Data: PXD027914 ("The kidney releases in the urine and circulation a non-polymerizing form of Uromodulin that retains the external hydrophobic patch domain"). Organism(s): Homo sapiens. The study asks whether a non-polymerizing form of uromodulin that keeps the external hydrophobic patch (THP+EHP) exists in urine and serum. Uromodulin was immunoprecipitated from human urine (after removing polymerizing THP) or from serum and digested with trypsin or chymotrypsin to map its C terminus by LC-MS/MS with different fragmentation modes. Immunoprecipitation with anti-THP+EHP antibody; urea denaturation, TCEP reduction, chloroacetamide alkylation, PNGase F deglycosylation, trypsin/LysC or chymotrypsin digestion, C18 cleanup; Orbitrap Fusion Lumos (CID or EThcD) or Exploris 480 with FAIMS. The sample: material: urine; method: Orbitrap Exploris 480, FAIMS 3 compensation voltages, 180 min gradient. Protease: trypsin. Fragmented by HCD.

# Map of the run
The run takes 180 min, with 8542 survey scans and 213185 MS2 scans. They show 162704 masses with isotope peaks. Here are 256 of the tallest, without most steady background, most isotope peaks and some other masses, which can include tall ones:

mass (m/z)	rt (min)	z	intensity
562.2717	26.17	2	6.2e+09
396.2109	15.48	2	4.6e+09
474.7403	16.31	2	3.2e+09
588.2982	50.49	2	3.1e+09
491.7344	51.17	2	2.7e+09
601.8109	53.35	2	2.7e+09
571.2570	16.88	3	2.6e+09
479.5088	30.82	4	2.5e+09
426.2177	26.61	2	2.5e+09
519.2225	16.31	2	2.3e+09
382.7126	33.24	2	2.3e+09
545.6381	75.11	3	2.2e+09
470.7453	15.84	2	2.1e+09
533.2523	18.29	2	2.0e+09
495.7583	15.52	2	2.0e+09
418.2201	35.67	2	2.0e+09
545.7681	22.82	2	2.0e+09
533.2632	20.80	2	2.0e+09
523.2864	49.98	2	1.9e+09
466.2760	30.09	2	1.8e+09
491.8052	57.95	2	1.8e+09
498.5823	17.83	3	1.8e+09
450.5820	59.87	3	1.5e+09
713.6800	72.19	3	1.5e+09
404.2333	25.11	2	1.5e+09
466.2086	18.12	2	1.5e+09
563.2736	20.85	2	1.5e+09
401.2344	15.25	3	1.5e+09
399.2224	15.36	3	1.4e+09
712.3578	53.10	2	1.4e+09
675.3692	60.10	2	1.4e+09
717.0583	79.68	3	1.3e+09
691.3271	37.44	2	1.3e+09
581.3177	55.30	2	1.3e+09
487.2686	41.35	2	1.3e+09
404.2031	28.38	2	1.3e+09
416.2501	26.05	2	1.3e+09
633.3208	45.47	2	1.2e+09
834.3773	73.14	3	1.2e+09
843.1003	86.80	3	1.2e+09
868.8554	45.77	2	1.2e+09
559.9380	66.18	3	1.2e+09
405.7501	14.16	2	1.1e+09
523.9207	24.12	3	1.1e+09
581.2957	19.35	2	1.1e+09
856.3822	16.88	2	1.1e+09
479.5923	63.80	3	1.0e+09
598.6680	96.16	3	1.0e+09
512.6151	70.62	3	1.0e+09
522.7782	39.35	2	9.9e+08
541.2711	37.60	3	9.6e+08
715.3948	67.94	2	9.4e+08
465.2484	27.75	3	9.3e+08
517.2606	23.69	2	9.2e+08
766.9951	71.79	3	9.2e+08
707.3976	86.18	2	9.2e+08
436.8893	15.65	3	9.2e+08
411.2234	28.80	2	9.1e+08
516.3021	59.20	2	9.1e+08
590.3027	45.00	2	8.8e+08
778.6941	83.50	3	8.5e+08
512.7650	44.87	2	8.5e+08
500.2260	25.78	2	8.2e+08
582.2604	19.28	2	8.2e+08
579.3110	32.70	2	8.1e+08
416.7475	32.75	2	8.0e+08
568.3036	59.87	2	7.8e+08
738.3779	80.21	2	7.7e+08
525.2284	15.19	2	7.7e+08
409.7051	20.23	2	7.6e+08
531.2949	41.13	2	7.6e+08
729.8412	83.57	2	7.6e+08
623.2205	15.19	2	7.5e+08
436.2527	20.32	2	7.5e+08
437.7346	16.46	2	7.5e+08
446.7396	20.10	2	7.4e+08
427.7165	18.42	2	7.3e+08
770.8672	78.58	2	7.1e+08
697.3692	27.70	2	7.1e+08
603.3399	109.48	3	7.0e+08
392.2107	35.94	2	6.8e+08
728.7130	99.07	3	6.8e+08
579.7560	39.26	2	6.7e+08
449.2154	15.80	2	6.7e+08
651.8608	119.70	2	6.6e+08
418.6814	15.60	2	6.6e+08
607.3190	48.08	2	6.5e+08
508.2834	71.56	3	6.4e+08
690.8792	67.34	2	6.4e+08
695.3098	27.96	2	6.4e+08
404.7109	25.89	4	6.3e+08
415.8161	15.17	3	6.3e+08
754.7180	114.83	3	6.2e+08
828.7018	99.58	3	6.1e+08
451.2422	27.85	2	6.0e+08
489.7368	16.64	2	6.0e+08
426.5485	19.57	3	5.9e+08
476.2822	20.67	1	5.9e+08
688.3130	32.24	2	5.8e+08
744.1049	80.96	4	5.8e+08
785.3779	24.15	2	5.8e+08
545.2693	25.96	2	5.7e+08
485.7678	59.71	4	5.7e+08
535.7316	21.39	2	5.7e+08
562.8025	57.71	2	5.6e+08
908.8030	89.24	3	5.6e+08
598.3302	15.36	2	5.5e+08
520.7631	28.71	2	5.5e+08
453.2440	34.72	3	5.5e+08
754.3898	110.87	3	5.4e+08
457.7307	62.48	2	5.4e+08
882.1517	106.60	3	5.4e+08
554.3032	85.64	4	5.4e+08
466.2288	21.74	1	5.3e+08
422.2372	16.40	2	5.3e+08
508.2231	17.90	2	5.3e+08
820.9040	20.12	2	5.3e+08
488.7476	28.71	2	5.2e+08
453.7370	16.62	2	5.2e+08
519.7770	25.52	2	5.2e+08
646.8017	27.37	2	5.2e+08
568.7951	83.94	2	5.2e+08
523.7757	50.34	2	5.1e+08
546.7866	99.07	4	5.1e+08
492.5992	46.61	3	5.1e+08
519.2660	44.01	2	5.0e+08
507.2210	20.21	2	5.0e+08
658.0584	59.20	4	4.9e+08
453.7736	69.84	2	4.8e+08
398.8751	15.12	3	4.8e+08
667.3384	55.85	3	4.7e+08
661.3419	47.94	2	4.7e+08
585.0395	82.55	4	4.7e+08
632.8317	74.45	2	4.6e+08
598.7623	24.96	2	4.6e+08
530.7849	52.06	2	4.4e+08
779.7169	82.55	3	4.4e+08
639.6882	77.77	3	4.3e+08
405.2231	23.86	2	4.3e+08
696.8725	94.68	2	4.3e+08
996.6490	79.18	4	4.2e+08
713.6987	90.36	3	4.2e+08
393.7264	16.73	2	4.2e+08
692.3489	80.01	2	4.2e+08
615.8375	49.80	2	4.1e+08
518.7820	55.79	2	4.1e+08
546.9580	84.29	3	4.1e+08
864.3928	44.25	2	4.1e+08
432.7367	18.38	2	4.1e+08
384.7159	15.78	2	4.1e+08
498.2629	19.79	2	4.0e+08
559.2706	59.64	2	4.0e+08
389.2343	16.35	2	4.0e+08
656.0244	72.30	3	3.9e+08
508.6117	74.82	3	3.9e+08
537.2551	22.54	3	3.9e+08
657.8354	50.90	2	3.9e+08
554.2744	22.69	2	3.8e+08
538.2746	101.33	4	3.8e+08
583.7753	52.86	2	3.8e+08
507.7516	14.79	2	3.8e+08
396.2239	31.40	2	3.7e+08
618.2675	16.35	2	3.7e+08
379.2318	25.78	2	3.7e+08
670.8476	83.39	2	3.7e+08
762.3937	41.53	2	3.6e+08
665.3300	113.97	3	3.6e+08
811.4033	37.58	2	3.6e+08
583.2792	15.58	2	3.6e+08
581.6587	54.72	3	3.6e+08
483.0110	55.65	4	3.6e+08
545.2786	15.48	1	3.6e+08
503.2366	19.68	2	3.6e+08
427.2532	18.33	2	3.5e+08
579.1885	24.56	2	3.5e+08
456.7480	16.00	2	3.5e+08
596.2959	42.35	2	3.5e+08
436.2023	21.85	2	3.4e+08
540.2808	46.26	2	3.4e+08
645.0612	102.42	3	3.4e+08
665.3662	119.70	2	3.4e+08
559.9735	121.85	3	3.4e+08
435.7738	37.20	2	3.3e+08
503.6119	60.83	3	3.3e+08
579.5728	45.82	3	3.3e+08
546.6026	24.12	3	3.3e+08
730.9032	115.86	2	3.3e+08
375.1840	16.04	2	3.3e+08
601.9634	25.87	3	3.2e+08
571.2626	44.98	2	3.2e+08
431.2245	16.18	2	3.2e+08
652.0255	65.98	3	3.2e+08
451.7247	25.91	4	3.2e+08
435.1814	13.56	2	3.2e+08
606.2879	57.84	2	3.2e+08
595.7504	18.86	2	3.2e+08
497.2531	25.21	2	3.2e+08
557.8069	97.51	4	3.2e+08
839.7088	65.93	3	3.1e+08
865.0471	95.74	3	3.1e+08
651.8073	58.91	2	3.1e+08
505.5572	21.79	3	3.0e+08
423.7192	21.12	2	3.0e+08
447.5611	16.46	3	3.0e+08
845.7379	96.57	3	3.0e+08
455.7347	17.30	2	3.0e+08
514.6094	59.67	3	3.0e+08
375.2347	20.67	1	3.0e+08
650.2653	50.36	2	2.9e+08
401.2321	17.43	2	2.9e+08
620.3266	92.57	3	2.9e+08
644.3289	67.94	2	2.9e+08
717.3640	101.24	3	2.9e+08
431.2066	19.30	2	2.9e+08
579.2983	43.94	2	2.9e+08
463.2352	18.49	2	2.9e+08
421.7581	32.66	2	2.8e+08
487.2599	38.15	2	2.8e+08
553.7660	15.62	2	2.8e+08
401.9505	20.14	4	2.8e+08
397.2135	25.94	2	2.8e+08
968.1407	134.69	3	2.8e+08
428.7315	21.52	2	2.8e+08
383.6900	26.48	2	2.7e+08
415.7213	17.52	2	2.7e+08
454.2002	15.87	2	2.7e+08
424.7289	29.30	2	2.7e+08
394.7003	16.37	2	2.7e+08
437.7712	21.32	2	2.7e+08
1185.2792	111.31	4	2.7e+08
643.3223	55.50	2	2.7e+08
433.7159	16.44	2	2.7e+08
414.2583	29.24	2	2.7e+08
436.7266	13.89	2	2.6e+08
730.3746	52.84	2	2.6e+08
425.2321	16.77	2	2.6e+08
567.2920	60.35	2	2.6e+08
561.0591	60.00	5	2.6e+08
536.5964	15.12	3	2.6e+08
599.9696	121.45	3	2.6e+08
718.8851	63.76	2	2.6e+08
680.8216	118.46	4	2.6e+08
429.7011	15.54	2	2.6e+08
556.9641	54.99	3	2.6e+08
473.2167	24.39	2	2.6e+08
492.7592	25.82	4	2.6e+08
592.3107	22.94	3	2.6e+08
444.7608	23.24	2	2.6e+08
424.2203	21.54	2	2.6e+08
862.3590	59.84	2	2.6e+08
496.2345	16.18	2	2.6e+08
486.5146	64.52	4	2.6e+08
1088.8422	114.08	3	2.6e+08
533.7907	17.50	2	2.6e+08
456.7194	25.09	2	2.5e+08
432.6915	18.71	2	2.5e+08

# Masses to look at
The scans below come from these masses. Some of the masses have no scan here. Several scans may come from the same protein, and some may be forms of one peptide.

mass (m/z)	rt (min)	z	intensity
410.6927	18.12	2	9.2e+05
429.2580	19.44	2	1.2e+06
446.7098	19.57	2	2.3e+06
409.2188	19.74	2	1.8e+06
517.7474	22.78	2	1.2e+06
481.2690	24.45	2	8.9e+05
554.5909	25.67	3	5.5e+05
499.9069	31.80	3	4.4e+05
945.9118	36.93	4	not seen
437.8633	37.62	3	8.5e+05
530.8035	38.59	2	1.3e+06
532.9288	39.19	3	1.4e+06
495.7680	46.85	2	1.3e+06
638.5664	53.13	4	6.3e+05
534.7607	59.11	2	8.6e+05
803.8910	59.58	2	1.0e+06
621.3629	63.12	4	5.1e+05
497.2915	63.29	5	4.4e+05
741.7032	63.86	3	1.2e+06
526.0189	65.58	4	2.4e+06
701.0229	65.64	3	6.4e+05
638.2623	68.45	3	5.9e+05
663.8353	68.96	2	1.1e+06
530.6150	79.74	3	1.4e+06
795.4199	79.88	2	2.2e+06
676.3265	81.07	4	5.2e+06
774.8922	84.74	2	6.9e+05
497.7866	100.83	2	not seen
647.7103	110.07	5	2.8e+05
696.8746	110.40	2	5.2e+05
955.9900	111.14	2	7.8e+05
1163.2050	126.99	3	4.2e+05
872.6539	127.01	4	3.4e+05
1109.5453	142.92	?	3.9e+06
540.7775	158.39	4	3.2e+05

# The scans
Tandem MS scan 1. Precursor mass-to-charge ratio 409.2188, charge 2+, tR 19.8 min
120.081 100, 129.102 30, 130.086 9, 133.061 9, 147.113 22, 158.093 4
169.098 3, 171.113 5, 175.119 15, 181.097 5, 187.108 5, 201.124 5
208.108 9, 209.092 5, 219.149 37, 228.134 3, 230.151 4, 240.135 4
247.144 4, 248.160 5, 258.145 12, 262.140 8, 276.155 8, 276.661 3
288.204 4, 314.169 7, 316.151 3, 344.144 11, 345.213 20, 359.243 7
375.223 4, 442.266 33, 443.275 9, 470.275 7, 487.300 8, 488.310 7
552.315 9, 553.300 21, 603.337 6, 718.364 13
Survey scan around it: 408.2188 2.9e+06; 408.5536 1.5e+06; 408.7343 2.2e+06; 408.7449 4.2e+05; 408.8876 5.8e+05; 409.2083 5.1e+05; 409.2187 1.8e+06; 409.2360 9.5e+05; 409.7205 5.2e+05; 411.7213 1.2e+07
Candidates: {"VDDLVEK": "99%"}
Source protein: N-acetylglucosamine-6-sulfatase (GNS, P15586)
Fragment annotation:
147.113 → y1
276.155 → y2
375.223 → y3
488.310 → y4
603.337 → y5
718.364 → y6
129.102 → y1-H2O
130.086 → y1-NH3
258.145 → y2-H2O
187.108 → a2

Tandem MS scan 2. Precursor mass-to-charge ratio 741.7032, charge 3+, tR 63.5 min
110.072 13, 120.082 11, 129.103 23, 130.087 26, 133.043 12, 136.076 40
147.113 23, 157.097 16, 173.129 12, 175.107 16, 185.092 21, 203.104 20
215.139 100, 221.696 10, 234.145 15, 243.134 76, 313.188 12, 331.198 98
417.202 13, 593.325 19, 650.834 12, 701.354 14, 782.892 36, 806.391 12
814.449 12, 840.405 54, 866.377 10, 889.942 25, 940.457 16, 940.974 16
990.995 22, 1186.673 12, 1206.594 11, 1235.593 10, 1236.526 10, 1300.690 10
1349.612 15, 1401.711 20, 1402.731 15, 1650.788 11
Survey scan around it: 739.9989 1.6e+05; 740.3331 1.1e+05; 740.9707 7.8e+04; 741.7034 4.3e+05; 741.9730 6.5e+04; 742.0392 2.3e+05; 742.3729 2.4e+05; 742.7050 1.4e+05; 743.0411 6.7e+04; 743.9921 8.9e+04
Candidates: {"LETTVN[+0.9840]YTDSQRPIC[+57.0215]LPSK": "99%"}
Source protein: Coagulation factor XI (F11, P03951)
Fragment annotation:
147.113 → y1
234.145 → y2
331.198 → y3
814.449 → y7
593.325 → y10^2+
650.834 → y11^2+
1401.711 → y12
701.354 → y12^2+
782.892 → y13^2+
840.405 → y14^2+
889.942 → y15^2+
940.457 → y16^2+
990.995 → y17^2+
243.134 → b2
129.103 → y1-H2O
130.087 → y1-NH3
313.188 → y3-H2O
157.097 → y3-H2O^2+
1236.526 → b11-NH3
215.139 → a2
175.107 → TT-CO internal
185.092 → PS internal
203.104 → TT internal
133.043 → imm C(cam)
136.076 → imm Y

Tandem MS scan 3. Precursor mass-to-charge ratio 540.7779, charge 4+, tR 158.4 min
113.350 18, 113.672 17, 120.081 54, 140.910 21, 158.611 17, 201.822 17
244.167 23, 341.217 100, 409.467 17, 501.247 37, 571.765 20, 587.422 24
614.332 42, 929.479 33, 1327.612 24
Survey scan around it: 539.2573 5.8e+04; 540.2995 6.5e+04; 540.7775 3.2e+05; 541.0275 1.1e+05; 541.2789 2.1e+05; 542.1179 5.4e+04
Candidates: {"TDVNKIEEFLEEVLC[+57.0215]PPK": "60%"}
Source protein: Chloride intracellular channel protein 4 (CLIC4, Q9Y696), if the peptide is right
Fragment annotation:
244.167 → y2
341.217 → y3
501.247 → y4
614.332 → y5
120.081 → imm F

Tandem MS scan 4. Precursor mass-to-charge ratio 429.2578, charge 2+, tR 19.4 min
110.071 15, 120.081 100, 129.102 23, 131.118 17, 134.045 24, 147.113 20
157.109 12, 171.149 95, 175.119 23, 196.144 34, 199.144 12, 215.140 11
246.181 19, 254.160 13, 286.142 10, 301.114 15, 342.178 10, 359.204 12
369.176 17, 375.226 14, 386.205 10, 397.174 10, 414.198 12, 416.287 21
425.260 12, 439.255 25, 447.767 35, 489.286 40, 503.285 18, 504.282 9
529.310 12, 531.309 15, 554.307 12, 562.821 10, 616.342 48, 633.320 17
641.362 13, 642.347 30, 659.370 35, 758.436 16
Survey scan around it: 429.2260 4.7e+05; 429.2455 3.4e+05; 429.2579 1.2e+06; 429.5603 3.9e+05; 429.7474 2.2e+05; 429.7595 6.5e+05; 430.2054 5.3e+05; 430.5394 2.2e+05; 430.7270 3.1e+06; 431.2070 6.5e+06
Candidates: {"VVQDGIVK": "99%"}
Source protein: Peroxiredoxin-5, mitochondrial (PRDX5, P30044)
Fragment annotation:
147.113 → y1
246.181 → y2
416.287 → y4
531.309 → y5
659.370 → y6
758.436 → y7
199.144 → b2
129.102 → y1-H2O
641.362 → y6-H2O
642.347 → y6-NH3
171.149 → a2
301.114 → QDG internal
414.198 → QDGI internal

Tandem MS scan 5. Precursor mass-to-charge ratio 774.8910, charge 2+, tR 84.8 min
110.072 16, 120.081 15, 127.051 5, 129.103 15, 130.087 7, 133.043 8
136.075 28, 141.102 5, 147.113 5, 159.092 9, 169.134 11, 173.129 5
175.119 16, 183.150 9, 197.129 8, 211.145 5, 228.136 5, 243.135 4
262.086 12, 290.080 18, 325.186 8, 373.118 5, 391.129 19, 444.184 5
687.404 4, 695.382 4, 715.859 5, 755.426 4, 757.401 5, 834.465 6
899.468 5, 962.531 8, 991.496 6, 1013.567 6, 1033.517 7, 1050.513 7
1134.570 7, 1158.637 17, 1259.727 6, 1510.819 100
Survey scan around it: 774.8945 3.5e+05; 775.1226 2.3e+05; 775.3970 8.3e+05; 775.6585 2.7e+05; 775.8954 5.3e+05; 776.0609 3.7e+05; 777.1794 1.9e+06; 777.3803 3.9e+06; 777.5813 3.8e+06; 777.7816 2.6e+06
Candidates: {"C[+57.0215]ETPVQFANIELK": "99%"}
Source protein: SLIT and NTRK-like protein 4 (SLITRK4, Q8IW52)
Fragment annotation:
147.113 → y1
687.404 → y6
834.465 → y7
962.531 → y8
1158.637 → y10
290.080 → b2
391.129 → b3
129.103 → y1-H2O
130.087 → y1-NH3
373.118 → b3-H2O
133.043 → a1
262.086 → a2
325.186 → PVQ internal
120.081 → imm F

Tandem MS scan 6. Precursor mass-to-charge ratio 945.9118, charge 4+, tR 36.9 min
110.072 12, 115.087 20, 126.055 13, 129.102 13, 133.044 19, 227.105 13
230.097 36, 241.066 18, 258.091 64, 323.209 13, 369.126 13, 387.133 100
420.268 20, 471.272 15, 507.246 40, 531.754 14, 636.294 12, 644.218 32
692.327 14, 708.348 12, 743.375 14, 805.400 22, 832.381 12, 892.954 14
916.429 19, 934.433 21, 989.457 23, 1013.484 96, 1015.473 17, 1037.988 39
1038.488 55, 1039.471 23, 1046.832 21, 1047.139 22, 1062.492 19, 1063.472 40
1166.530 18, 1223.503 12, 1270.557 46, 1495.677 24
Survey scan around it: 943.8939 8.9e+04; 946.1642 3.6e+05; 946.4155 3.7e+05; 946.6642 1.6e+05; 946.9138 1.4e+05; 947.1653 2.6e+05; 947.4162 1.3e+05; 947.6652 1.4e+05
Candidates: {"C[+57.0215]PEPC[+57.0215]PPPKC[+57.0215]PEPC[+57.0215]PPPKC[+57.0215]PQPC[+57.0215]PPQQC[+57.0215]QQK": "90%"}
Source protein: Small proline-rich protein 2E (SPRR2E, P22531) (or a close relative)
Fragment annotation:
916.429 → y7
1013.484 → y8
507.246 → y8^2+
1270.557 → y10
1495.677 → y12
989.457 → y16^2+
1037.988 → y17^2+
692.327 → y17^3+
1166.530 → y19^2+
258.091 → b2
387.133 → b3
644.218 → b5
1063.472 → b9
1223.503 → b10
129.102 → y1-H2O
369.126 → b3-H2O
133.044 → a1
230.097 → a2
227.105 → PE internal
323.209 → PPK internal
708.348 → PPKC[+57.0215]PQ internal
1038.488 → y17^2+ M+1

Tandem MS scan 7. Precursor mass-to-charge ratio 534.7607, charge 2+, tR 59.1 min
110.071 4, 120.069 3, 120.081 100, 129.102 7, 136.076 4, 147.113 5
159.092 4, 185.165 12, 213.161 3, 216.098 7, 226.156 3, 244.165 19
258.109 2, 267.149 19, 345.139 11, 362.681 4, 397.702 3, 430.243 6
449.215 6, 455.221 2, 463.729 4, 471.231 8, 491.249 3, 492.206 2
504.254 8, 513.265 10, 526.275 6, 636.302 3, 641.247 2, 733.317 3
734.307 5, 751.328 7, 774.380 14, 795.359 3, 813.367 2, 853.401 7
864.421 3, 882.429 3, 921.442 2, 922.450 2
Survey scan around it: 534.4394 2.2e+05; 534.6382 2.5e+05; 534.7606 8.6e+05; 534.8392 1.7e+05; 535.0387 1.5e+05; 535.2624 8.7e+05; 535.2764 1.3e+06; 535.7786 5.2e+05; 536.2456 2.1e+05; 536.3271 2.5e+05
Candidates: {"FFSQEWPK": "99%"}
Source protein: Coagulation factor XI (F11, P03951)
Fragment annotation:
147.113 → y1
244.165 → y2
430.243 → y3
774.380 → y6
921.442 → y7
129.102 → y1-H2O
226.156 → y2-H2O
267.149 → a2
216.098 → SQ internal
258.109 → QE internal
345.139 → SQE internal
492.206 → FSQE internal
120.081 → imm F
159.092 → imm W
922.450 → y7 M+1

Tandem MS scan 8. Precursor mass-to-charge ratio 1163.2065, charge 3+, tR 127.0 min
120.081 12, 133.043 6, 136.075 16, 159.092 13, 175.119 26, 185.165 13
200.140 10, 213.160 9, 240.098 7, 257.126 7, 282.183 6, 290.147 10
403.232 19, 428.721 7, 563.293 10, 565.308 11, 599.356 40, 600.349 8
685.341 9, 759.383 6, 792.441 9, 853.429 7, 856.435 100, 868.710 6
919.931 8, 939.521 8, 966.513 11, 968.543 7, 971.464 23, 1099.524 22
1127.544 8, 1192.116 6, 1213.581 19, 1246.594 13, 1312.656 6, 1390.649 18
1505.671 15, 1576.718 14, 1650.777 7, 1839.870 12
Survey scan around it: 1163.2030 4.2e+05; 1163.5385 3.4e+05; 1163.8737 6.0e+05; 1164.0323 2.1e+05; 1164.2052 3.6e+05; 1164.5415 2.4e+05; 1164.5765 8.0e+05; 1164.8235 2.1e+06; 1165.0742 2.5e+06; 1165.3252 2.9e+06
Candidates: {"NIWRDPALC[+57.0215]C[+57.0215]YLSPGDEQVNC[+57.0215]FNINYLR": "90%"}
Source protein: Extracellular matrix protein 1 (ECM1, Q16610)
Fragment annotation:
175.119 → y1
565.308 → y4
792.441 → y6
939.521 → y7
1099.524 → y8
1213.581 → y9
1312.656 → y10
919.931 → y15^2+
685.341 → b5
853.429 → b7
966.513 → b8
200.140 → a2
282.183 → PAL internal
120.081 → imm F
133.043 → imm C(cam)
136.075 → imm Y
159.092 → imm W

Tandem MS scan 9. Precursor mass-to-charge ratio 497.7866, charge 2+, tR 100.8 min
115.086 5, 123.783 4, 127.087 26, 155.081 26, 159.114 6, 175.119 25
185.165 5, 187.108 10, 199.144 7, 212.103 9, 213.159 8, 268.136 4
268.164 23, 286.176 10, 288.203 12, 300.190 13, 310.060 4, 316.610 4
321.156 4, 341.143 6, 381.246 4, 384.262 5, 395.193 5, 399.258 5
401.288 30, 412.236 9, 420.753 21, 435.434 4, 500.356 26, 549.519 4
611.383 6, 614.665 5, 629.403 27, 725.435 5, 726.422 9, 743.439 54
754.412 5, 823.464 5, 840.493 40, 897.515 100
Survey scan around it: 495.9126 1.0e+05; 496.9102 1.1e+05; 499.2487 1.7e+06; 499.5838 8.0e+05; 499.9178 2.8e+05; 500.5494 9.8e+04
Candidates: {"PGPNEVLLR": "99%"}
Source protein: Sorbitol dehydrogenase (SORD, Q00796)
Fragment annotation:
175.119 → y1
288.203 → y2
401.288 → y3
500.356 → y4
629.403 → y5
743.439 → y6
840.493 → y7
420.753 → y7^2+
897.515 → y8
155.081 → b2
384.262 → y3-NH3
611.383 → y5-H2O
725.435 → y6-H2O
726.422 → y6-NH3
823.464 → y7-NH3
412.236 → y7-NH3^2+
127.087 → a2
185.165 → VL-CO internal
212.103 → PN internal
213.159 → VL internal
341.143 → PNE internal

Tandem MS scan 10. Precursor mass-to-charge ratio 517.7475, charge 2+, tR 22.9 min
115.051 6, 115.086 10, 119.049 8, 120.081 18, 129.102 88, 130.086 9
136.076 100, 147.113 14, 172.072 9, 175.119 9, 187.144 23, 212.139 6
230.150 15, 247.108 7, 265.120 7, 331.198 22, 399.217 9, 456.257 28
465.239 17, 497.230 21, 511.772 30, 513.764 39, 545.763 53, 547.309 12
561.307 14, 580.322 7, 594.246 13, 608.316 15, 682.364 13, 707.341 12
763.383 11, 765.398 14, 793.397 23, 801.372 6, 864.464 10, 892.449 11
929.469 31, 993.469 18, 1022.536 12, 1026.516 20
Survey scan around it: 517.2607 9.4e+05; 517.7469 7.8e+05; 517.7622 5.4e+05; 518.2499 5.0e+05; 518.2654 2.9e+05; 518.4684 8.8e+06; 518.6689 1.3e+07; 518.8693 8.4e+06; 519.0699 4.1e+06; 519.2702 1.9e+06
Candidates: {"AANALC[+57.0215]AGMR": "90%"}
Source protein: Intelectin-1 (ITLN1, Q8WWA0)
Fragment annotation:
175.119 → y1
594.246 → y5
707.341 → y6
115.086 → a2

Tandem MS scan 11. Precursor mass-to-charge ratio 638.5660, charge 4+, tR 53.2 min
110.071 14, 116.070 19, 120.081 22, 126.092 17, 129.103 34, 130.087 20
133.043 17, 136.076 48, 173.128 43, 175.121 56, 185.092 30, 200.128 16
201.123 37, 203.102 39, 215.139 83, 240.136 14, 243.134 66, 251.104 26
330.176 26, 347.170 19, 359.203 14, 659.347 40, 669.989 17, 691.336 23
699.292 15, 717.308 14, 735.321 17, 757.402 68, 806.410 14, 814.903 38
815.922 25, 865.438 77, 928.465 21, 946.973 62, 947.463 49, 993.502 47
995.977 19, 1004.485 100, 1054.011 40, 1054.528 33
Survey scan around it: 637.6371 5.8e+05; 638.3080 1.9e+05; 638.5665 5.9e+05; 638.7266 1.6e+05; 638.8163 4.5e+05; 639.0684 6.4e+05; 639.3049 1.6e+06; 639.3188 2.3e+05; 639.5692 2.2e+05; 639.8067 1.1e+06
Relative to scan 2, this peptide measures about 328.15 Da heavier. The peaks in common include scan 2's b2. Moved by the same mass, divided by the ion's charge: scan 2's y3 to 659.347 (y6 here), y10^2+ to 757.402 (y13^2+ here), y11^2+ to 814.903 (y14^2+ here), y12^2+ to 865.438 (y15^2+ here), y14^2+ to 1004.485 (y17^2+ here).
Candidates: {"LETTVN[+0.9840]YTDSQRPIC[+57.0215]LPSKGDR": "85%"}
Source protein: Coagulation factor XI (F11, P03951)
Fragment annotation:
175.121 → y1
347.170 → y3
659.347 → y6
330.176 → y6^2+
757.402 → y13^2+
814.903 → y14^2+
865.438 → y15^2+
1004.485 → y17^2+
669.989 → y17^3+
1054.011 → y18^2+
243.134 → b2
946.973 → b16^2+
806.410 → y14-NH3^2+
995.977 → y17-NH3^2+
215.139 → a2
173.128 → TV-CO internal
185.092 → PS internal
201.123 → TV internal
203.102 → TT internal
133.043 → imm C(cam)
136.076 → imm Y

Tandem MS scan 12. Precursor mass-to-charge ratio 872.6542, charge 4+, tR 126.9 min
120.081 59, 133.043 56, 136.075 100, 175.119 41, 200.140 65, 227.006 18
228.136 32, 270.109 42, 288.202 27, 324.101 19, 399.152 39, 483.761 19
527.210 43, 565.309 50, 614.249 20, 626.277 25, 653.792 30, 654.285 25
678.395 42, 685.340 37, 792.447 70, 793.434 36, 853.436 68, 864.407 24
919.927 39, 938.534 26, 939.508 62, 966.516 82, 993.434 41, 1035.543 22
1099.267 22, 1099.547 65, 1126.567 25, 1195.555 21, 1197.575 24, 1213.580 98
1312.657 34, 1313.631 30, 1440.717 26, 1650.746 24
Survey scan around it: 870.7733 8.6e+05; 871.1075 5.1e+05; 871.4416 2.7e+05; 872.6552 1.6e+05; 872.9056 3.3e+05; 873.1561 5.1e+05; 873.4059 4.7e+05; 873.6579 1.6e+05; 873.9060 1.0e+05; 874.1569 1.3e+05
The same neutral mass as scan 8, in a different charge state and at about the same time. The peaks in common include that scan's y1, y4, y6, y7, y8, y9, y10 and y15^2+.
Candidates: {"NIWRDPALC[+57.0215]C[+57.0215]YLSPGDEQVNC[+57.0215]FNINYLR": "99%"}
Source protein: Extracellular matrix protein 1 (ECM1, Q16610)
Fragment annotation:
175.119 → y1
288.202 → y2
565.309 → y4
678.395 → y5
792.447 → y6
939.508 → y7
1099.547 → y8
1213.580 → y9
1312.657 → y10
1440.717 → y11
919.927 → y15^2+
228.136 → b2
685.340 → b5
853.436 → b7
966.516 → b8
483.761 → b8^2+
1126.567 → b9
200.140 → a2
270.109 → PGD internal
324.101 → C[+57.0215]Y internal
399.152 → PGDE internal
527.210 → PGDEQ internal
626.277 → PGDEQV internal
120.081 → imm F
133.043 → imm C(cam)
136.075 → imm Y

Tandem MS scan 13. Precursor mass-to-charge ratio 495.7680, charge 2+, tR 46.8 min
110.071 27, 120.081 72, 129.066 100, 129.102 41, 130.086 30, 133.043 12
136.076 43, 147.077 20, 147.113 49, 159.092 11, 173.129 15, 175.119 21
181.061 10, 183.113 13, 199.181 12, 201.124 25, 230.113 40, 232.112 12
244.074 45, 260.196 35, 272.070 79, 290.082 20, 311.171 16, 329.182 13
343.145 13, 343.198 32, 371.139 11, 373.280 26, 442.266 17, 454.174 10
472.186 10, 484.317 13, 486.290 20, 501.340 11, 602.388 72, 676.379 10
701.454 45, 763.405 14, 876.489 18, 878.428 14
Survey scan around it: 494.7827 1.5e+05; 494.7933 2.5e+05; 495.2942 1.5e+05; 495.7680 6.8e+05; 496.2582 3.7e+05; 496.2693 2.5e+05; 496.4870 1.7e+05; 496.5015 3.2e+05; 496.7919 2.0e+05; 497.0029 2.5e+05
Candidates: {"EC[+57.0215]VTQLLK": "99%"}
Source protein: Coagulation factor XI (F11, P03951)
Fragment annotation:
147.113 → y1
260.196 → y2
373.280 → y3
501.340 → y4
602.388 → y5
701.454 → y6
290.082 → b2
129.102 → y1-H2O
130.086 → y1-NH3
484.317 → y4-NH3
272.070 → b2-H2O
371.139 → b3-H2O
472.186 → b4-H2O
311.171 → VTQ-H2O internal
329.182 → VTQ internal
343.198 → TQL internal
442.266 → VTQL internal
133.043 → imm C(cam)

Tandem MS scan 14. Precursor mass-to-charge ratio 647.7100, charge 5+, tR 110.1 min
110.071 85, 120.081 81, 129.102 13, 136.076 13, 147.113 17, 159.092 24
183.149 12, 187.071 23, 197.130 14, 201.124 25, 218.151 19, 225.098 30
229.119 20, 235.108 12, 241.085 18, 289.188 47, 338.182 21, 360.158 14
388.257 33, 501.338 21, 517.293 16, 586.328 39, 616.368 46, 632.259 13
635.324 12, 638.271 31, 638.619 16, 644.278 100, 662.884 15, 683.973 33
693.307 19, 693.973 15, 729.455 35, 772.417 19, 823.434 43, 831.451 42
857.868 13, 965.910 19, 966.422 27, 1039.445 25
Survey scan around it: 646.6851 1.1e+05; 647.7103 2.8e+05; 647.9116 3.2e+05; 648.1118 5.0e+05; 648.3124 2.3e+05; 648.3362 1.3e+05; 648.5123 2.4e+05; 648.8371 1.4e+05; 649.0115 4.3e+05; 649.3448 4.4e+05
Candidates: {"HSIPVFC[+57.0215]HSSFYHDTDFLGEELDIVAAK": "90%"}
Source protein: Coagulation factor XI (F11, P03951)
Fragment annotation:
147.113 → y1
218.151 → y2
289.188 → y3
388.257 → y4
501.338 → y5
616.368 → y6
729.455 → y7
225.098 → b2
338.182 → b3
857.868 → b14^2+
965.910 → b16^2+
644.278 → b16^3+
1039.445 → b17^2+
693.307 → b17^3+
129.102 → y1-H2O
201.124 → y2-NH3
187.071 → GE internal
197.130 → PV internal
229.119 → LD internal
235.108 → SF internal
110.071 → imm H
120.081 → imm F
136.076 → imm Y

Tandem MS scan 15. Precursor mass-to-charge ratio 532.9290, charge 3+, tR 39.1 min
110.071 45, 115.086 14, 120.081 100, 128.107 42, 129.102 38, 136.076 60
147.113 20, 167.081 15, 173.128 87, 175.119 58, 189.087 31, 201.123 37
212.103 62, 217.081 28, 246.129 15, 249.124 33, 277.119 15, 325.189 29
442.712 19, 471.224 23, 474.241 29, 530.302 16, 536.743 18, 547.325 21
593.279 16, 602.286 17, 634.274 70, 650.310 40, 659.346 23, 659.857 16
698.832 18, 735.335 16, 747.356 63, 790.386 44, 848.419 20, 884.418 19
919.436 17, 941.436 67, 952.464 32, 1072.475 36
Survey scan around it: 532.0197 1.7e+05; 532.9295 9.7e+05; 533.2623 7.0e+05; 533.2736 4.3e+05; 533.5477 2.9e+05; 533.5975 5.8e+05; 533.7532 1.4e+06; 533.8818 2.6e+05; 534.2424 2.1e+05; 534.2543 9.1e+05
Candidates: {"VTPNLMGHLC[+57.0215]GNQR": "99%"}
Source protein: Extracellular matrix protein 1 (ECM1, Q16610)
Fragment annotation:
175.119 → y1
474.241 → y4
634.274 → y5
747.356 → y6
884.418 → y7
442.712 → y7^2+
941.436 → y8
471.224 → y8^2+
1072.475 → y9
536.743 → y9^2+
593.279 → y10^2+
650.310 → y11^2+
698.832 → y12^2+
201.123 → b2
173.128 → a2
212.103 → PN internal
325.189 → PNL internal
110.071 → imm H
Probable second peptide in the scan: FEMEQNLR (2+, m/z 533.75): b2 277.119, y4 530.302, y5 659.346, y6 790.386, y7 919.436

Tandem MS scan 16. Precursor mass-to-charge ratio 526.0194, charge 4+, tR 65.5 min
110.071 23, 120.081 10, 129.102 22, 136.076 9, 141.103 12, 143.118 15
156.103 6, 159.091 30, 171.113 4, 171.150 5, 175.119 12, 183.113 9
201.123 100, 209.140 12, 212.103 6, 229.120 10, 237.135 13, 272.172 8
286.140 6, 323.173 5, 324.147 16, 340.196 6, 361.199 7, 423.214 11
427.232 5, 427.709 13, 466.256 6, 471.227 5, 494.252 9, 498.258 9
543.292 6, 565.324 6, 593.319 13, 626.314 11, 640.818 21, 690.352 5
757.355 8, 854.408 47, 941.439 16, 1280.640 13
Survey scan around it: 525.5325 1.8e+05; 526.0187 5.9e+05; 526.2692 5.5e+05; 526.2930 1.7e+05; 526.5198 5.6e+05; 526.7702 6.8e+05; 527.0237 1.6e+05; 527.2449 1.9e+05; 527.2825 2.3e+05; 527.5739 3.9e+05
Candidates: {"DLGIWHVPNKSPMQHWR": "99%"}
Source protein: Intelectin-1 (ITLN1, Q8WWA0) (or a close relative)
Fragment annotation:
175.119 → y1
361.199 → y2
498.258 → y3
626.314 → y4
757.355 → y5
854.408 → y6
427.709 → y6^2+
941.439 → y7
471.227 → y7^2+
1280.640 → y10
640.818 → y10^2+
690.352 → y11^2+
229.120 → b2
286.140 → b3
201.123 → a2
143.118 → LG-CO internal
171.113 → LG internal
209.140 → HV-CO internal
212.103 → PN internal
237.135 → HV internal
324.147 → WH internal
340.196 → PNK internal
423.214 → WHV internal
427.232 → PNKS internal
494.252 → GIWH internal
110.071 → imm H
159.091 → imm W

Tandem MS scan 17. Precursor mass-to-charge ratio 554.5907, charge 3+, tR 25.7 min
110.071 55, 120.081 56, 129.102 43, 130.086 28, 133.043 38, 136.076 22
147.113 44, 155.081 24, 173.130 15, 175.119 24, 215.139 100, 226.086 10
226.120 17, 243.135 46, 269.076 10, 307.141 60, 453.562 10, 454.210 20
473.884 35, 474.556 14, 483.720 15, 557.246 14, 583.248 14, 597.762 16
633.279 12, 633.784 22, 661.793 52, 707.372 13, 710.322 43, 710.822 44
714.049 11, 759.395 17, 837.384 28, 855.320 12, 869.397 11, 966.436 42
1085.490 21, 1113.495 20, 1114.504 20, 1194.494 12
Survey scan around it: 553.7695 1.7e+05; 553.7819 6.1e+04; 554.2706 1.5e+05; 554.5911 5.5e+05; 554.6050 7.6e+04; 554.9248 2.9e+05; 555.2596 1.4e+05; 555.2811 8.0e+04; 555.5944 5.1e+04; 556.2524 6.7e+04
Candidates: {"IEPGAPRENDEFC[+57.0215]K": "99%"}
Source protein: Sorbitol dehydrogenase (SORD, Q00796)
Fragment annotation:
147.113 → y1
307.141 → y2
454.210 → y3
583.248 → y4
597.762 → y9^2+
633.279 → y10^2+
661.793 → y11^2+
710.322 → y12^2+
473.884 → y12^3+
243.135 → b2
129.102 → y1-H2O
130.086 → y1-NH3
215.139 → a2
155.081 → PG internal
120.081 → imm F
133.043 → imm C(cam)
710.822 → y12^2+ M+1

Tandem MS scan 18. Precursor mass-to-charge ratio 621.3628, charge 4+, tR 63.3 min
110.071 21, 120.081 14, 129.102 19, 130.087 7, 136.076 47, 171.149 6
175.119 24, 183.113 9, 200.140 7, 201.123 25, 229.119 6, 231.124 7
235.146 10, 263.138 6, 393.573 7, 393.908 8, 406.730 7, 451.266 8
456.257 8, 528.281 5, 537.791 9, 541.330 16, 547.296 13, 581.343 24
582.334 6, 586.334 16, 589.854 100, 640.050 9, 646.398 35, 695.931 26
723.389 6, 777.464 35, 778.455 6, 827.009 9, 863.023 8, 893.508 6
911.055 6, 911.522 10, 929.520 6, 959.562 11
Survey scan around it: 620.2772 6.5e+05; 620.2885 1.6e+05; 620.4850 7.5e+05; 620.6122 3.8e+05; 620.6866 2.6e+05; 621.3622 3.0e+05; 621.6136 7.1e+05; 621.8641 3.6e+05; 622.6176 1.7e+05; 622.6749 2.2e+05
Candidates: {"EVAKHPPAVYVLPPAREQLVLR": "90%"}
Fragment annotation:
175.119 → y1
541.330 → y9^2+
589.854 → y10^2+
393.573 → y10^3+
646.398 → y11^2+
695.931 → y12^2+
777.464 → y13^2+
827.009 → y14^2+
911.055 → y16^2+
959.562 → y17^2+
640.050 → y17^3+
229.119 → b2
929.520 → b9
581.343 → y10-NH3^2+
547.296 → b5-H2O
406.730 → b8-H2O^2+
911.522 → b9-H2O
456.257 → b9-H2O^2+
537.791 → b10-H2O^2+
201.123 → a2
200.140 → AK internal
235.146 → VY-CO internal
263.138 → VY internal
528.281 → PPAVY internal
110.071 → imm H
136.076 → imm Y
393.908 → y10^3+ M+1

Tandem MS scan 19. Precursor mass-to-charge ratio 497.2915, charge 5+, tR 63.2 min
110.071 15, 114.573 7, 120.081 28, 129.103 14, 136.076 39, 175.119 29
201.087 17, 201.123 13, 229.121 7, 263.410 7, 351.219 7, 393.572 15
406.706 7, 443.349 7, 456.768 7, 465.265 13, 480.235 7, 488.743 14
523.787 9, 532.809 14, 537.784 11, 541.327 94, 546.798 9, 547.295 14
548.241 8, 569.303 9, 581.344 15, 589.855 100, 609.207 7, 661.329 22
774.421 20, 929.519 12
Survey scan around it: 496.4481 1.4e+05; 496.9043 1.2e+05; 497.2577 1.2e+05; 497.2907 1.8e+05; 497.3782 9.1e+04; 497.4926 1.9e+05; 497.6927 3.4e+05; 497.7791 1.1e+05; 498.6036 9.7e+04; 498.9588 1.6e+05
The same neutral mass as scan 18, in a different charge state and at about the same time. Recurring here: that scan's b2, b9, y1, y9^2+, y10^2+ and y10^3+.
Candidates: {"EVAKHPPAVYVLPPAREQLVLR": "90%"}
Fragment annotation:
175.119 → y1
541.327 → y9^2+
589.855 → y10^2+
393.572 → y10^3+
229.121 → b2
929.519 → b9
465.265 → b9^2+
546.798 → b10^2+
532.809 → y9-NH3^2+
581.344 → y10-NH3^2+
547.295 → b5-H2O
537.784 → b10-H2O^2+
201.123 → a2
110.071 → imm H
136.076 → imm Y

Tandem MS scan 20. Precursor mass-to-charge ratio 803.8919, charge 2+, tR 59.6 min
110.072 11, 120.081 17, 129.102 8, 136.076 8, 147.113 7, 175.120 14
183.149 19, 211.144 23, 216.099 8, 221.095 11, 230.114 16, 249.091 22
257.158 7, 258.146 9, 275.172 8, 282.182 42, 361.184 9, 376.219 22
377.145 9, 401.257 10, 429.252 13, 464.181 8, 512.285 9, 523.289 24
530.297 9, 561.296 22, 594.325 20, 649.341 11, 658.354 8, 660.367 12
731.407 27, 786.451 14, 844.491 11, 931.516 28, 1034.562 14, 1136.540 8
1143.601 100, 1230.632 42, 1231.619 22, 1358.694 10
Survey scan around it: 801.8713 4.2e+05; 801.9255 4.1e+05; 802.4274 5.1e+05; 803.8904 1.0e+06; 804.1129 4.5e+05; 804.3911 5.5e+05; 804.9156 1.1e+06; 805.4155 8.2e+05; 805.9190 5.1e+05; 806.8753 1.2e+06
Candidates: {"M[+15.9949]TQSPDSLAVSLGER": "99%"}
Source protein: Immunoglobulin kappa variable 4-1 (IGKV4-1, P06312)
Fragment annotation:
175.120 → y1
361.184 → y3
561.296 → y5
660.367 → y6
731.407 → y7
844.491 → y8
931.516 → y9
1143.601 → y11
1230.632 → y12
1358.694 → y13
249.091 → b2
377.145 → b3
464.181 → b4
221.095 → a2
216.099 → QS internal
230.114 → TQ internal
258.146 → AVS internal

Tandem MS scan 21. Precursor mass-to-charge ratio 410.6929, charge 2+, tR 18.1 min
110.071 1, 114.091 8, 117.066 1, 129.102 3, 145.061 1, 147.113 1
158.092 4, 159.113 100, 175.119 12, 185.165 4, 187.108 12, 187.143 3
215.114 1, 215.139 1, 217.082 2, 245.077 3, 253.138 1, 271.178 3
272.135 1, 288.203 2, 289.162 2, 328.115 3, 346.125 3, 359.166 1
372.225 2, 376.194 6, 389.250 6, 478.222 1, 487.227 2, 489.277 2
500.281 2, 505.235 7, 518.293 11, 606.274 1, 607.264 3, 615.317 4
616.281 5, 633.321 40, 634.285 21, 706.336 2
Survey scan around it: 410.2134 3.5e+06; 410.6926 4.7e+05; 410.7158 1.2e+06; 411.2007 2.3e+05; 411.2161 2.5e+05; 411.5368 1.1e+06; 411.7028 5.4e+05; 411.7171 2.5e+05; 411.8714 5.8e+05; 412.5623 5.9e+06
Candidates: {"SVEESGGR": "99%"}
Fragment annotation:
175.119 → y1
289.162 → y3
376.194 → y4
505.235 → y5
634.285 → y6
187.108 → b2
158.092 → y1-NH3
215.114 → y2-NH3
272.135 → y3-NH3
359.166 → y4-NH3
487.227 → y5-H2O
159.113 → a2
117.066 → SG-CO internal
145.061 → SG internal
217.082 → ES internal
328.115 → EES-H2O internal
346.125 → EES internal

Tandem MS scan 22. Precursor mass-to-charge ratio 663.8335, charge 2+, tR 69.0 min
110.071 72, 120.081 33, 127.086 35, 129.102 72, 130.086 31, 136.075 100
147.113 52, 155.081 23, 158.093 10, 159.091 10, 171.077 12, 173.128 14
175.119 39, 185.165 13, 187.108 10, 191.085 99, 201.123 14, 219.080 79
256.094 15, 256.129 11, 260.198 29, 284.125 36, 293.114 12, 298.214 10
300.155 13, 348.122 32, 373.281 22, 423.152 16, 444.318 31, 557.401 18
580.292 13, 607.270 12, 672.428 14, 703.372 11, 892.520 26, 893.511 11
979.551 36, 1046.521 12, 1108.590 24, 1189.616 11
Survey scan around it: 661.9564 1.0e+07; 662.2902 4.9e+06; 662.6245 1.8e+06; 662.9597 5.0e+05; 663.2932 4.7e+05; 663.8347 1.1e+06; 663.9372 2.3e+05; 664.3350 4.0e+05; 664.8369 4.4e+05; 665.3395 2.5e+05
Candidates: {"M[+15.9949]AESGYDIALLK": "99%"}
Source protein: Coagulation factor XI (F11, P03951)
Fragment annotation:
147.113 → y1
260.198 → y2
373.281 → y3
444.318 → y4
557.401 → y5
672.428 → y6
892.520 → y8
979.551 → y9
1108.590 → y10
219.080 → b2
348.122 → b3
129.102 → y1-H2O
130.086 → y1-NH3
155.081 → b2-CH4SO
284.125 → b3-CH4SO
191.085 → a2
298.214 → IAL internal
300.155 → DIA internal
423.152 → SGYD internal
136.075 → imm Y

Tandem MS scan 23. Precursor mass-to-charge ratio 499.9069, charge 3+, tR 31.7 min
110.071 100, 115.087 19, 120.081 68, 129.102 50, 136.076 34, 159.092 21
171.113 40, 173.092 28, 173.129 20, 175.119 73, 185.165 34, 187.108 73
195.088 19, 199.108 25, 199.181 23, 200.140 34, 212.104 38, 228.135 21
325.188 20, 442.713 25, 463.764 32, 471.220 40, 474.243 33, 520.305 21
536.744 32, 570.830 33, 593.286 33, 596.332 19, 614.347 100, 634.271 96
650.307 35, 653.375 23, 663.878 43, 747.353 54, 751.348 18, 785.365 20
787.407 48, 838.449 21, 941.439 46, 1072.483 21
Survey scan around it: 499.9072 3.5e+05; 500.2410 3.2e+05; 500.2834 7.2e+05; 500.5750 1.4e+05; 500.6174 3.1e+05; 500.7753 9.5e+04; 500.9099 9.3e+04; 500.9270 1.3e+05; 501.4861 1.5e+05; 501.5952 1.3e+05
Relative to scan 15, the neutral mass is about 99.07 Da lighter. Recurring here: scan 15's y6, y7^2+, y8, y8^2+, y9, y9^2+, y10^2+ and y11^2+.
Candidates: {"TPNLMGHLC[+57.0215]GNQR": "99%"}
Source protein: Extracellular matrix protein 1 (ECM1, Q16610)
Fragment annotation:
175.119 → y1
474.243 → y4
634.271 → y5
747.353 → y6
442.713 → y7^2+
941.439 → y8
471.220 → y8^2+
1072.483 → y9
536.744 → y9^2+
593.286 → y10^2+
650.307 → y11^2+
199.108 → b2
171.113 → a2
195.088 → GH internal
200.140 → NL-CO internal
212.104 → PN internal
228.135 → NL internal
325.188 → PNL internal
110.071 → imm H

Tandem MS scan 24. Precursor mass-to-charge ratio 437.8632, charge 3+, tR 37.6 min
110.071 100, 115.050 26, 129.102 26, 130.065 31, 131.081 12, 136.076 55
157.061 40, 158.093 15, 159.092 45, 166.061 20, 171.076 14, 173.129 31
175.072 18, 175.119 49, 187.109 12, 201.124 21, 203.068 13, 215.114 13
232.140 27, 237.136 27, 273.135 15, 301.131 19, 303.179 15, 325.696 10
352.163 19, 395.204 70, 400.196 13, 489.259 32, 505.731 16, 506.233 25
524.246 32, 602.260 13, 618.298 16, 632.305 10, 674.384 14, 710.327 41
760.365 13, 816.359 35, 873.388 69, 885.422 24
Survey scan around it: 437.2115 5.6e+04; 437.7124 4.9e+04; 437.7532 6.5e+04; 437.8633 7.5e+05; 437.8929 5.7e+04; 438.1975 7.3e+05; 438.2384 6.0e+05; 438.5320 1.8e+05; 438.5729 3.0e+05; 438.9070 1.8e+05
Candidates: {"SDVHYWEYGR": "99%"}
Source protein: Sorbitol dehydrogenase (SORD, Q00796)
Fragment annotation:
175.119 → y1
232.140 → y2
395.204 → y3
524.246 → y4
710.327 → y5
873.388 → y6
505.731 → y7^2+
203.068 → b2
602.260 → b5
158.093 → y1-NH3
215.114 → y2-NH3
506.233 → y4-H2O
175.072 → a2
237.136 → VH internal
273.135 → HY-CO internal
301.131 → HY internal
352.163 → DVH internal
400.196 → VHY internal
110.071 → imm H
136.076 → imm Y
159.092 → imm W

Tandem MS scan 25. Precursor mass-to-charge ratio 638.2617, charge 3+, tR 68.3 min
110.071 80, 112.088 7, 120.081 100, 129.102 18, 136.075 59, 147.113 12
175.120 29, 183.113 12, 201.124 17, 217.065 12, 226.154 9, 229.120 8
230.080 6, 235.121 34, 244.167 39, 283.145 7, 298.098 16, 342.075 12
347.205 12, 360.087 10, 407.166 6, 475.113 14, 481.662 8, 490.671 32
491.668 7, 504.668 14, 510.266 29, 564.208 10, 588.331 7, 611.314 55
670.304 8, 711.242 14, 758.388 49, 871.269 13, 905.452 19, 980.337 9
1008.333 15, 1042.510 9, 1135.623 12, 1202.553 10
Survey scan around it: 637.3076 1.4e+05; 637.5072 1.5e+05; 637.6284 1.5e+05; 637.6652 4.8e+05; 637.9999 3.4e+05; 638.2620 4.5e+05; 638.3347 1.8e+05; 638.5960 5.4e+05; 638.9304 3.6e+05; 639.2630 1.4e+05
Candidates: {"C[+39.9949]TDDVHC[+57.0215]HFFTYATR": "70%"}
Source protein: Coagulation factor XI (F11, P03951), if the peptide is right
Fragment annotation:
175.120 → y1
347.205 → y3
510.266 → y4
611.314 → y5
758.388 → y6
905.452 → y7
1042.510 → y8
1202.553 → y9
670.304 → y10^2+
360.087 → b3
475.113 → b4
711.242 → b6
871.269 → b7
1008.333 → b8
504.668 → b8^2+
342.075 → b3-H2O
217.065 → a2
980.337 → a8
298.098 → HC[+57.0215] internal
110.071 → imm H
112.088 → imm R-NH3
120.081 → imm F
136.075 → imm Y

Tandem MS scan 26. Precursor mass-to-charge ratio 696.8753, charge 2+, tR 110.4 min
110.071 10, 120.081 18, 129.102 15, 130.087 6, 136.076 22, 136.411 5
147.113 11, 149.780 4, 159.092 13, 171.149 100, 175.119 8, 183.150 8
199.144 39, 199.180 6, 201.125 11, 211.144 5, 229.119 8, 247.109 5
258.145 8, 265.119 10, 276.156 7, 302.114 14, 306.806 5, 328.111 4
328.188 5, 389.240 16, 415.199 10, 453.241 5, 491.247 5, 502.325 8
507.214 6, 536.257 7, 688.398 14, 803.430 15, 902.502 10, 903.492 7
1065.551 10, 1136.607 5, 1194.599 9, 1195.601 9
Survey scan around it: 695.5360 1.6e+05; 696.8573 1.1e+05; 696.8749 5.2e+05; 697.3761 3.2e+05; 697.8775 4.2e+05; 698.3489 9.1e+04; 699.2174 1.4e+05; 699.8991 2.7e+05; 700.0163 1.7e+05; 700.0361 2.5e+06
Candidates: {"VVEYVDWILEK": "99%"}
Source protein: Coagulation factor XI (F11, P03951)
Fragment annotation:
147.113 → y1
276.156 → y2
389.240 → y3
502.325 → y4
688.398 → y5
803.430 → y6
902.502 → y7
1065.551 → y8
1194.599 → y9
199.144 → b2
328.188 → b3
491.247 → b4
129.102 → y1-H2O
130.087 → y1-NH3
258.145 → y2-H2O
171.149 → a2
201.125 → VE-CO internal
229.119 → VE internal
302.114 → DW internal
415.199 → DWI internal
136.076 → imm Y
159.092 → imm W
1195.601 → y9 M+1

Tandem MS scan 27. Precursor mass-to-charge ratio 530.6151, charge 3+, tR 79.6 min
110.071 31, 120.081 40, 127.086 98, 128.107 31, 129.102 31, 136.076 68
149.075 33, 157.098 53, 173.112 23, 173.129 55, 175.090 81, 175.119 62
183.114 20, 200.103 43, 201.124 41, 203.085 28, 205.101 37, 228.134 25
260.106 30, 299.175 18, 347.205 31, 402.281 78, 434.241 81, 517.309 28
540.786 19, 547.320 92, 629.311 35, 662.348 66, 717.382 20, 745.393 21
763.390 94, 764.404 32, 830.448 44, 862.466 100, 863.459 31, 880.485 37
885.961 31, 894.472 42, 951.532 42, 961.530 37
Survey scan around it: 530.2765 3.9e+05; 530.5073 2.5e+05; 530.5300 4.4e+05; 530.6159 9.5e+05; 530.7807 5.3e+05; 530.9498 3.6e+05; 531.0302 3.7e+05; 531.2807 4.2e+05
Candidates: {"AMGAAQVVVTDLSATR": "99%"}
Source protein: Sorbitol dehydrogenase (SORD, Q00796)
Fragment annotation:
175.119 → y1
347.205 → y3
434.241 → y4
547.320 → y5
662.348 → y6
763.390 → y7
862.466 → y8
961.530 → y9
203.085 → b2
260.106 → b3
629.311 → b7
745.393 → y7-H2O
175.090 → a2
173.129 → VT-CO internal
183.114 → VT-H2O internal
200.103 → AQ internal
201.124 → VT internal
228.134 → QV internal

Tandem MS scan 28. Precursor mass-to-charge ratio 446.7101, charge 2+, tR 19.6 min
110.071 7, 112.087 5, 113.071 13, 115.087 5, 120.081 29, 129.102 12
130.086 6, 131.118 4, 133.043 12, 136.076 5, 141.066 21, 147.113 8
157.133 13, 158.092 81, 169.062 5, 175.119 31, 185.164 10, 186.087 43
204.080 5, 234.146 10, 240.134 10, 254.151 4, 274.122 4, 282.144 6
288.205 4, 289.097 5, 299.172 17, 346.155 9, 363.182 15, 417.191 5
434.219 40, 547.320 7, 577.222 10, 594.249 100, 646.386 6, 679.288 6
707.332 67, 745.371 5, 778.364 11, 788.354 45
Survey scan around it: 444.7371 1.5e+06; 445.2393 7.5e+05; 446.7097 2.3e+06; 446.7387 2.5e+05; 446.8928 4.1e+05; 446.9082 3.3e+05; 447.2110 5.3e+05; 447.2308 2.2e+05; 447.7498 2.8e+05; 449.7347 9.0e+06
Compared with scan 10, the neutral mass is about 142.07 Da lighter. Recurring here: scan 10's y1, y5 and y6.
Candidates: {"NALC[+57.0215]AGMR": "99%"}
Source protein: Intelectin-1 (ITLN1, Q8WWA0)
Fragment annotation:
175.119 → y1
363.182 → y3
434.219 → y4
594.249 → y5
707.332 → y6
778.364 → y7
186.087 → b2
299.172 → b3
346.155 → y3-NH3
417.191 → y4-NH3
577.222 → y5-NH3
169.062 → b2-NH3
282.144 → b3-NH3
158.092 → a2
274.122 → LC[+57.0215] internal
289.097 → C[+57.0215]AG internal
112.087 → imm R-NH3
133.043 → imm C(cam)

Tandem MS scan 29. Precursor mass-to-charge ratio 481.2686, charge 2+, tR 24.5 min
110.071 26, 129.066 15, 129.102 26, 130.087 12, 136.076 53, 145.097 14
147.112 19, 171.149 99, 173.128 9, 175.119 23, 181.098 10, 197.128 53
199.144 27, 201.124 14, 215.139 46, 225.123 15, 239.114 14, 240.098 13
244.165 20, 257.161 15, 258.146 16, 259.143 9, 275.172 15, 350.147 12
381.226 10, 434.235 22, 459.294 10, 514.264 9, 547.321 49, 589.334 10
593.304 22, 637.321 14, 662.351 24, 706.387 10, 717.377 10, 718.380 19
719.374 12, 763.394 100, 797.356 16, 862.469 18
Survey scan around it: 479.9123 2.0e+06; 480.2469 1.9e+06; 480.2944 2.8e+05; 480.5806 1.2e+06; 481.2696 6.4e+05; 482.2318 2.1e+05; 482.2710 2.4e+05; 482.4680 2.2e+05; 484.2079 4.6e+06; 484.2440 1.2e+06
Against scan 27, this peptide measures about 628.30 Da lighter. Shared peaks include scan 27's y1, y4, y5, y6, y7 and y8.
Candidates: {"VVTDLSATR": "99%"}
Source protein: Sorbitol dehydrogenase (SORD, Q00796)
Fragment annotation:
175.119 → y1
434.235 → y4
547.321 → y5
662.351 → y6
763.394 → y7
862.469 → y8
199.144 → b2
259.143 → y2-NH3
171.149 → a2

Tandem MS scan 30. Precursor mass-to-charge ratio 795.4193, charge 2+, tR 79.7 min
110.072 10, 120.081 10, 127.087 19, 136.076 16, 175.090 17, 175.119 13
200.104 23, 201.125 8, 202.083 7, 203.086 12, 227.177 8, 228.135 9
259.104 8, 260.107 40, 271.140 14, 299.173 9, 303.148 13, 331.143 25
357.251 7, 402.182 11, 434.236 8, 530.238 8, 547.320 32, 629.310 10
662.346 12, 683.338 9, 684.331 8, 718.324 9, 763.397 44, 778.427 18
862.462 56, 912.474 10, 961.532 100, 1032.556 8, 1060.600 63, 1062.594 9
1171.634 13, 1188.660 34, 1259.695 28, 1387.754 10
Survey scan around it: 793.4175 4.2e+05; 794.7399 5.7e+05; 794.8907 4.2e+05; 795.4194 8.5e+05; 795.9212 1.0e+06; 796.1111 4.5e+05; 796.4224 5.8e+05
Same neutral mass as scan 27, in a different charge state and at about the same time. Recurring here: that scan's b7, y1, y4, y5, y6, y7, y8 and y9.
Candidates: {"AMGAAQVVVTDLSATR": "99%"}
Source protein: Sorbitol dehydrogenase (SORD, Q00796)
Fragment annotation:
175.119 → y1
434.236 → y4
547.320 → y5
662.346 → y6
763.397 → y7
862.462 → y8
961.532 → y9
1060.600 → y10
1188.660 → y11
1259.695 → y12
1387.754 → y14
203.086 → b2
260.107 → b3
331.143 → b4
402.182 → b5
530.238 → b6
629.310 → b7
1171.634 → y11-NH3
175.090 → a2
303.148 → a4
200.104 → AQ internal
201.125 → VT internal
228.135 → QV internal
271.140 → AAQ internal
299.173 → AQV internal

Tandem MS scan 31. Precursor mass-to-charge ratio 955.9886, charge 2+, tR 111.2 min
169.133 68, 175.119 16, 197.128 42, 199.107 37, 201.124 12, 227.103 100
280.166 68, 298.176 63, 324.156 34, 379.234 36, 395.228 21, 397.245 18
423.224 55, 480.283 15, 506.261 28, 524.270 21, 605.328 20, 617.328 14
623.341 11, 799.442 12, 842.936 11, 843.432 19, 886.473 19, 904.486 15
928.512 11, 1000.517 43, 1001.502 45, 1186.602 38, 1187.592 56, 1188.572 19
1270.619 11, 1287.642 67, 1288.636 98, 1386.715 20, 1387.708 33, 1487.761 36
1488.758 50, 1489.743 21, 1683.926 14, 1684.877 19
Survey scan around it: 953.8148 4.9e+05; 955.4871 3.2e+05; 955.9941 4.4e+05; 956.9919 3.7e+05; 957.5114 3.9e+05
Candidates: no reliable match

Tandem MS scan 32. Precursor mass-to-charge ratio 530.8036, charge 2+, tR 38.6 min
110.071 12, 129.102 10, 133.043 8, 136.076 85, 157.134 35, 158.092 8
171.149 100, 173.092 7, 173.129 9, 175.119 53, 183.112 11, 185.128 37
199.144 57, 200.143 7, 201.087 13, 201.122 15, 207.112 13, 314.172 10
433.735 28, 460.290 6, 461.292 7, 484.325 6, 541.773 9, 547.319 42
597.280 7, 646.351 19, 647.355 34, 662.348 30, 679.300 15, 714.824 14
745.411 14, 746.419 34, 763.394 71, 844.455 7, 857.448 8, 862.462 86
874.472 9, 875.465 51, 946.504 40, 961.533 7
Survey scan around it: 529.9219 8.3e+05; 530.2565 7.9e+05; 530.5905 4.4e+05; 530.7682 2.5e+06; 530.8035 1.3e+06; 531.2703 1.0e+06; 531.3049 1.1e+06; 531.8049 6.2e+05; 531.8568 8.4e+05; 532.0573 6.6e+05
Relative to scan 29, this peptide measures about 99.07 Da heavier. Recurring here: scan 29's b2, y1, y5, y6, y7 and y8.
Candidates: {"VVVTDLSATR": "99%"}
Source protein: Sorbitol dehydrogenase (SORD, Q00796)
Fragment annotation:
175.119 → y1
547.319 → y5
662.348 → y6
763.394 → y7
862.462 → y8
961.533 → y9
199.144 → b2
158.092 → y1-NH3
844.455 → y8-H2O
171.149 → a2
173.092 → AT internal
173.129 → VT-CO internal
183.112 → VT-H2O internal
201.122 → VT internal

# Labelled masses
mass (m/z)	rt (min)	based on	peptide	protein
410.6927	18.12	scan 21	SVEESGGR	-
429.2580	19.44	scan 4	VVQDGIVK	PRDX5
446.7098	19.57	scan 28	NALC[+57.0215]AGMR	ITLN1
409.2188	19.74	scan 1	VDDLVEK	GNS
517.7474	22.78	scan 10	AANALC[+57.0215]AGMR	ITLN1
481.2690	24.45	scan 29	VVTDLSATR	SORD
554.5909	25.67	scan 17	IEPGAPRENDEFC[+57.0215]K	SORD
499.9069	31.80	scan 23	TPNLMGHLC[+57.0215]GNQR	ECM1
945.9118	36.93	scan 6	C[+57.0215]PEPC[+57.0215]PPPKC[+57.0215]PEPC[+57.0215]PPPKC[+57.0215]PQPC[+57.0215]PPQQC[+57.0215]QQK	SPRR2E (or a close relative)
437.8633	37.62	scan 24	SDVHYWEYGR	SORD
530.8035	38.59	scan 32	VVVTDLSATR	SORD
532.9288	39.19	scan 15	VTPNLMGHLC[+57.0215]GNQR	ECM1
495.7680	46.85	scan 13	EC[+57.0215]VTQLLK	F11
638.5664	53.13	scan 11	LETTVN[+0.9840]YTDSQRPIC[+57.0215]LPSKGDR	F11
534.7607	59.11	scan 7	FFSQEWPK	F11
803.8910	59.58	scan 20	M[+15.9949]TQSPDSLAVSLGER	IGKV4-1
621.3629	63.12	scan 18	EVAKHPPAVYVLPPAREQLVLR	-
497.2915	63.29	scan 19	EVAKHPPAVYVLPPAREQLVLR	-
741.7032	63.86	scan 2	LETTVN[+0.9840]YTDSQRPIC[+57.0215]LPSK	F11
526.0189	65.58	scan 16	DLGIWHVPNKSPMQHWR	ITLN1 (or a close relative)
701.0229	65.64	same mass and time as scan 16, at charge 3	DLGIWHVPNKSPMQHWR	ITLN1 (or a close relative)
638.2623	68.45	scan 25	C[+39.9949]TDDVHC[+57.0215]HFFTYATR (uncertain)	F11, if the peptide is right
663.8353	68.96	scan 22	M[+15.9949]AESGYDIALLK	F11
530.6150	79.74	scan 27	AMGAAQVVVTDLSATR	SORD
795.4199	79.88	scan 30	AMGAAQVVVTDLSATR	SORD
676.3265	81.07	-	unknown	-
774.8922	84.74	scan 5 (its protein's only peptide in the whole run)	C[+57.0215]ETPVQFANIELK	SLITRK4 (rests on one peptide)
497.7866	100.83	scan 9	PGPNEVLLR	SORD
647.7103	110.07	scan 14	HSIPVFC[+57.0215]HSSFYHDTDFLGEELDIVAAK	F11
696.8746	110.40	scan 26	VVEYVDWILEK	F11
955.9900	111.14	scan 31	unknown	-
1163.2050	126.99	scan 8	NIWRDPALC[+57.0215]C[+57.0215]YLSPGDEQVNC[+57.0215]FNINYLR	ECM1
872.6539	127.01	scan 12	NIWRDPALC[+57.0215]C[+57.0215]YLSPGDEQVNC[+57.0215]FNINYLR	ECM1
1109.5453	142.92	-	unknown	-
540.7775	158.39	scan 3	TDVNKIEEFLEEVLC[+57.0215]PPK (uncertain)	CLIC4, if the peptide is right

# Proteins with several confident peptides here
- Scans 2, 7, 11, 13, 14, 22 and 26: 7 peptides of Coagulation factor XI (F11, P03951). These scans cover residues 19-26, 241-248, 285-312, 474-507 and 611-621 of its 625 residues. Scan 25 may belong here too.
- Scans 8, 12, 15 and 23: 3 peptides of Extracellular matrix protein 1 (ECM1, Q16610). These scans cover residues 417-430 and 478-505 of its 540 residues.
- Scans 9, 17, 24, 27, 29, 30 and 32: 6 peptides of Sorbitol dehydrogenase (SORD, Q00796). These scans cover residues 30-38, 47-56, 94-107 and 194-209 of its 357 residues.
- Scans 10, 16 and 28: 3 peptides of Intelectin-1 (ITLN1, Q8WWA0). These scans cover residues 146-162 and 246-255 of its 313 residues. 1 of the peptides could also come from a close relative.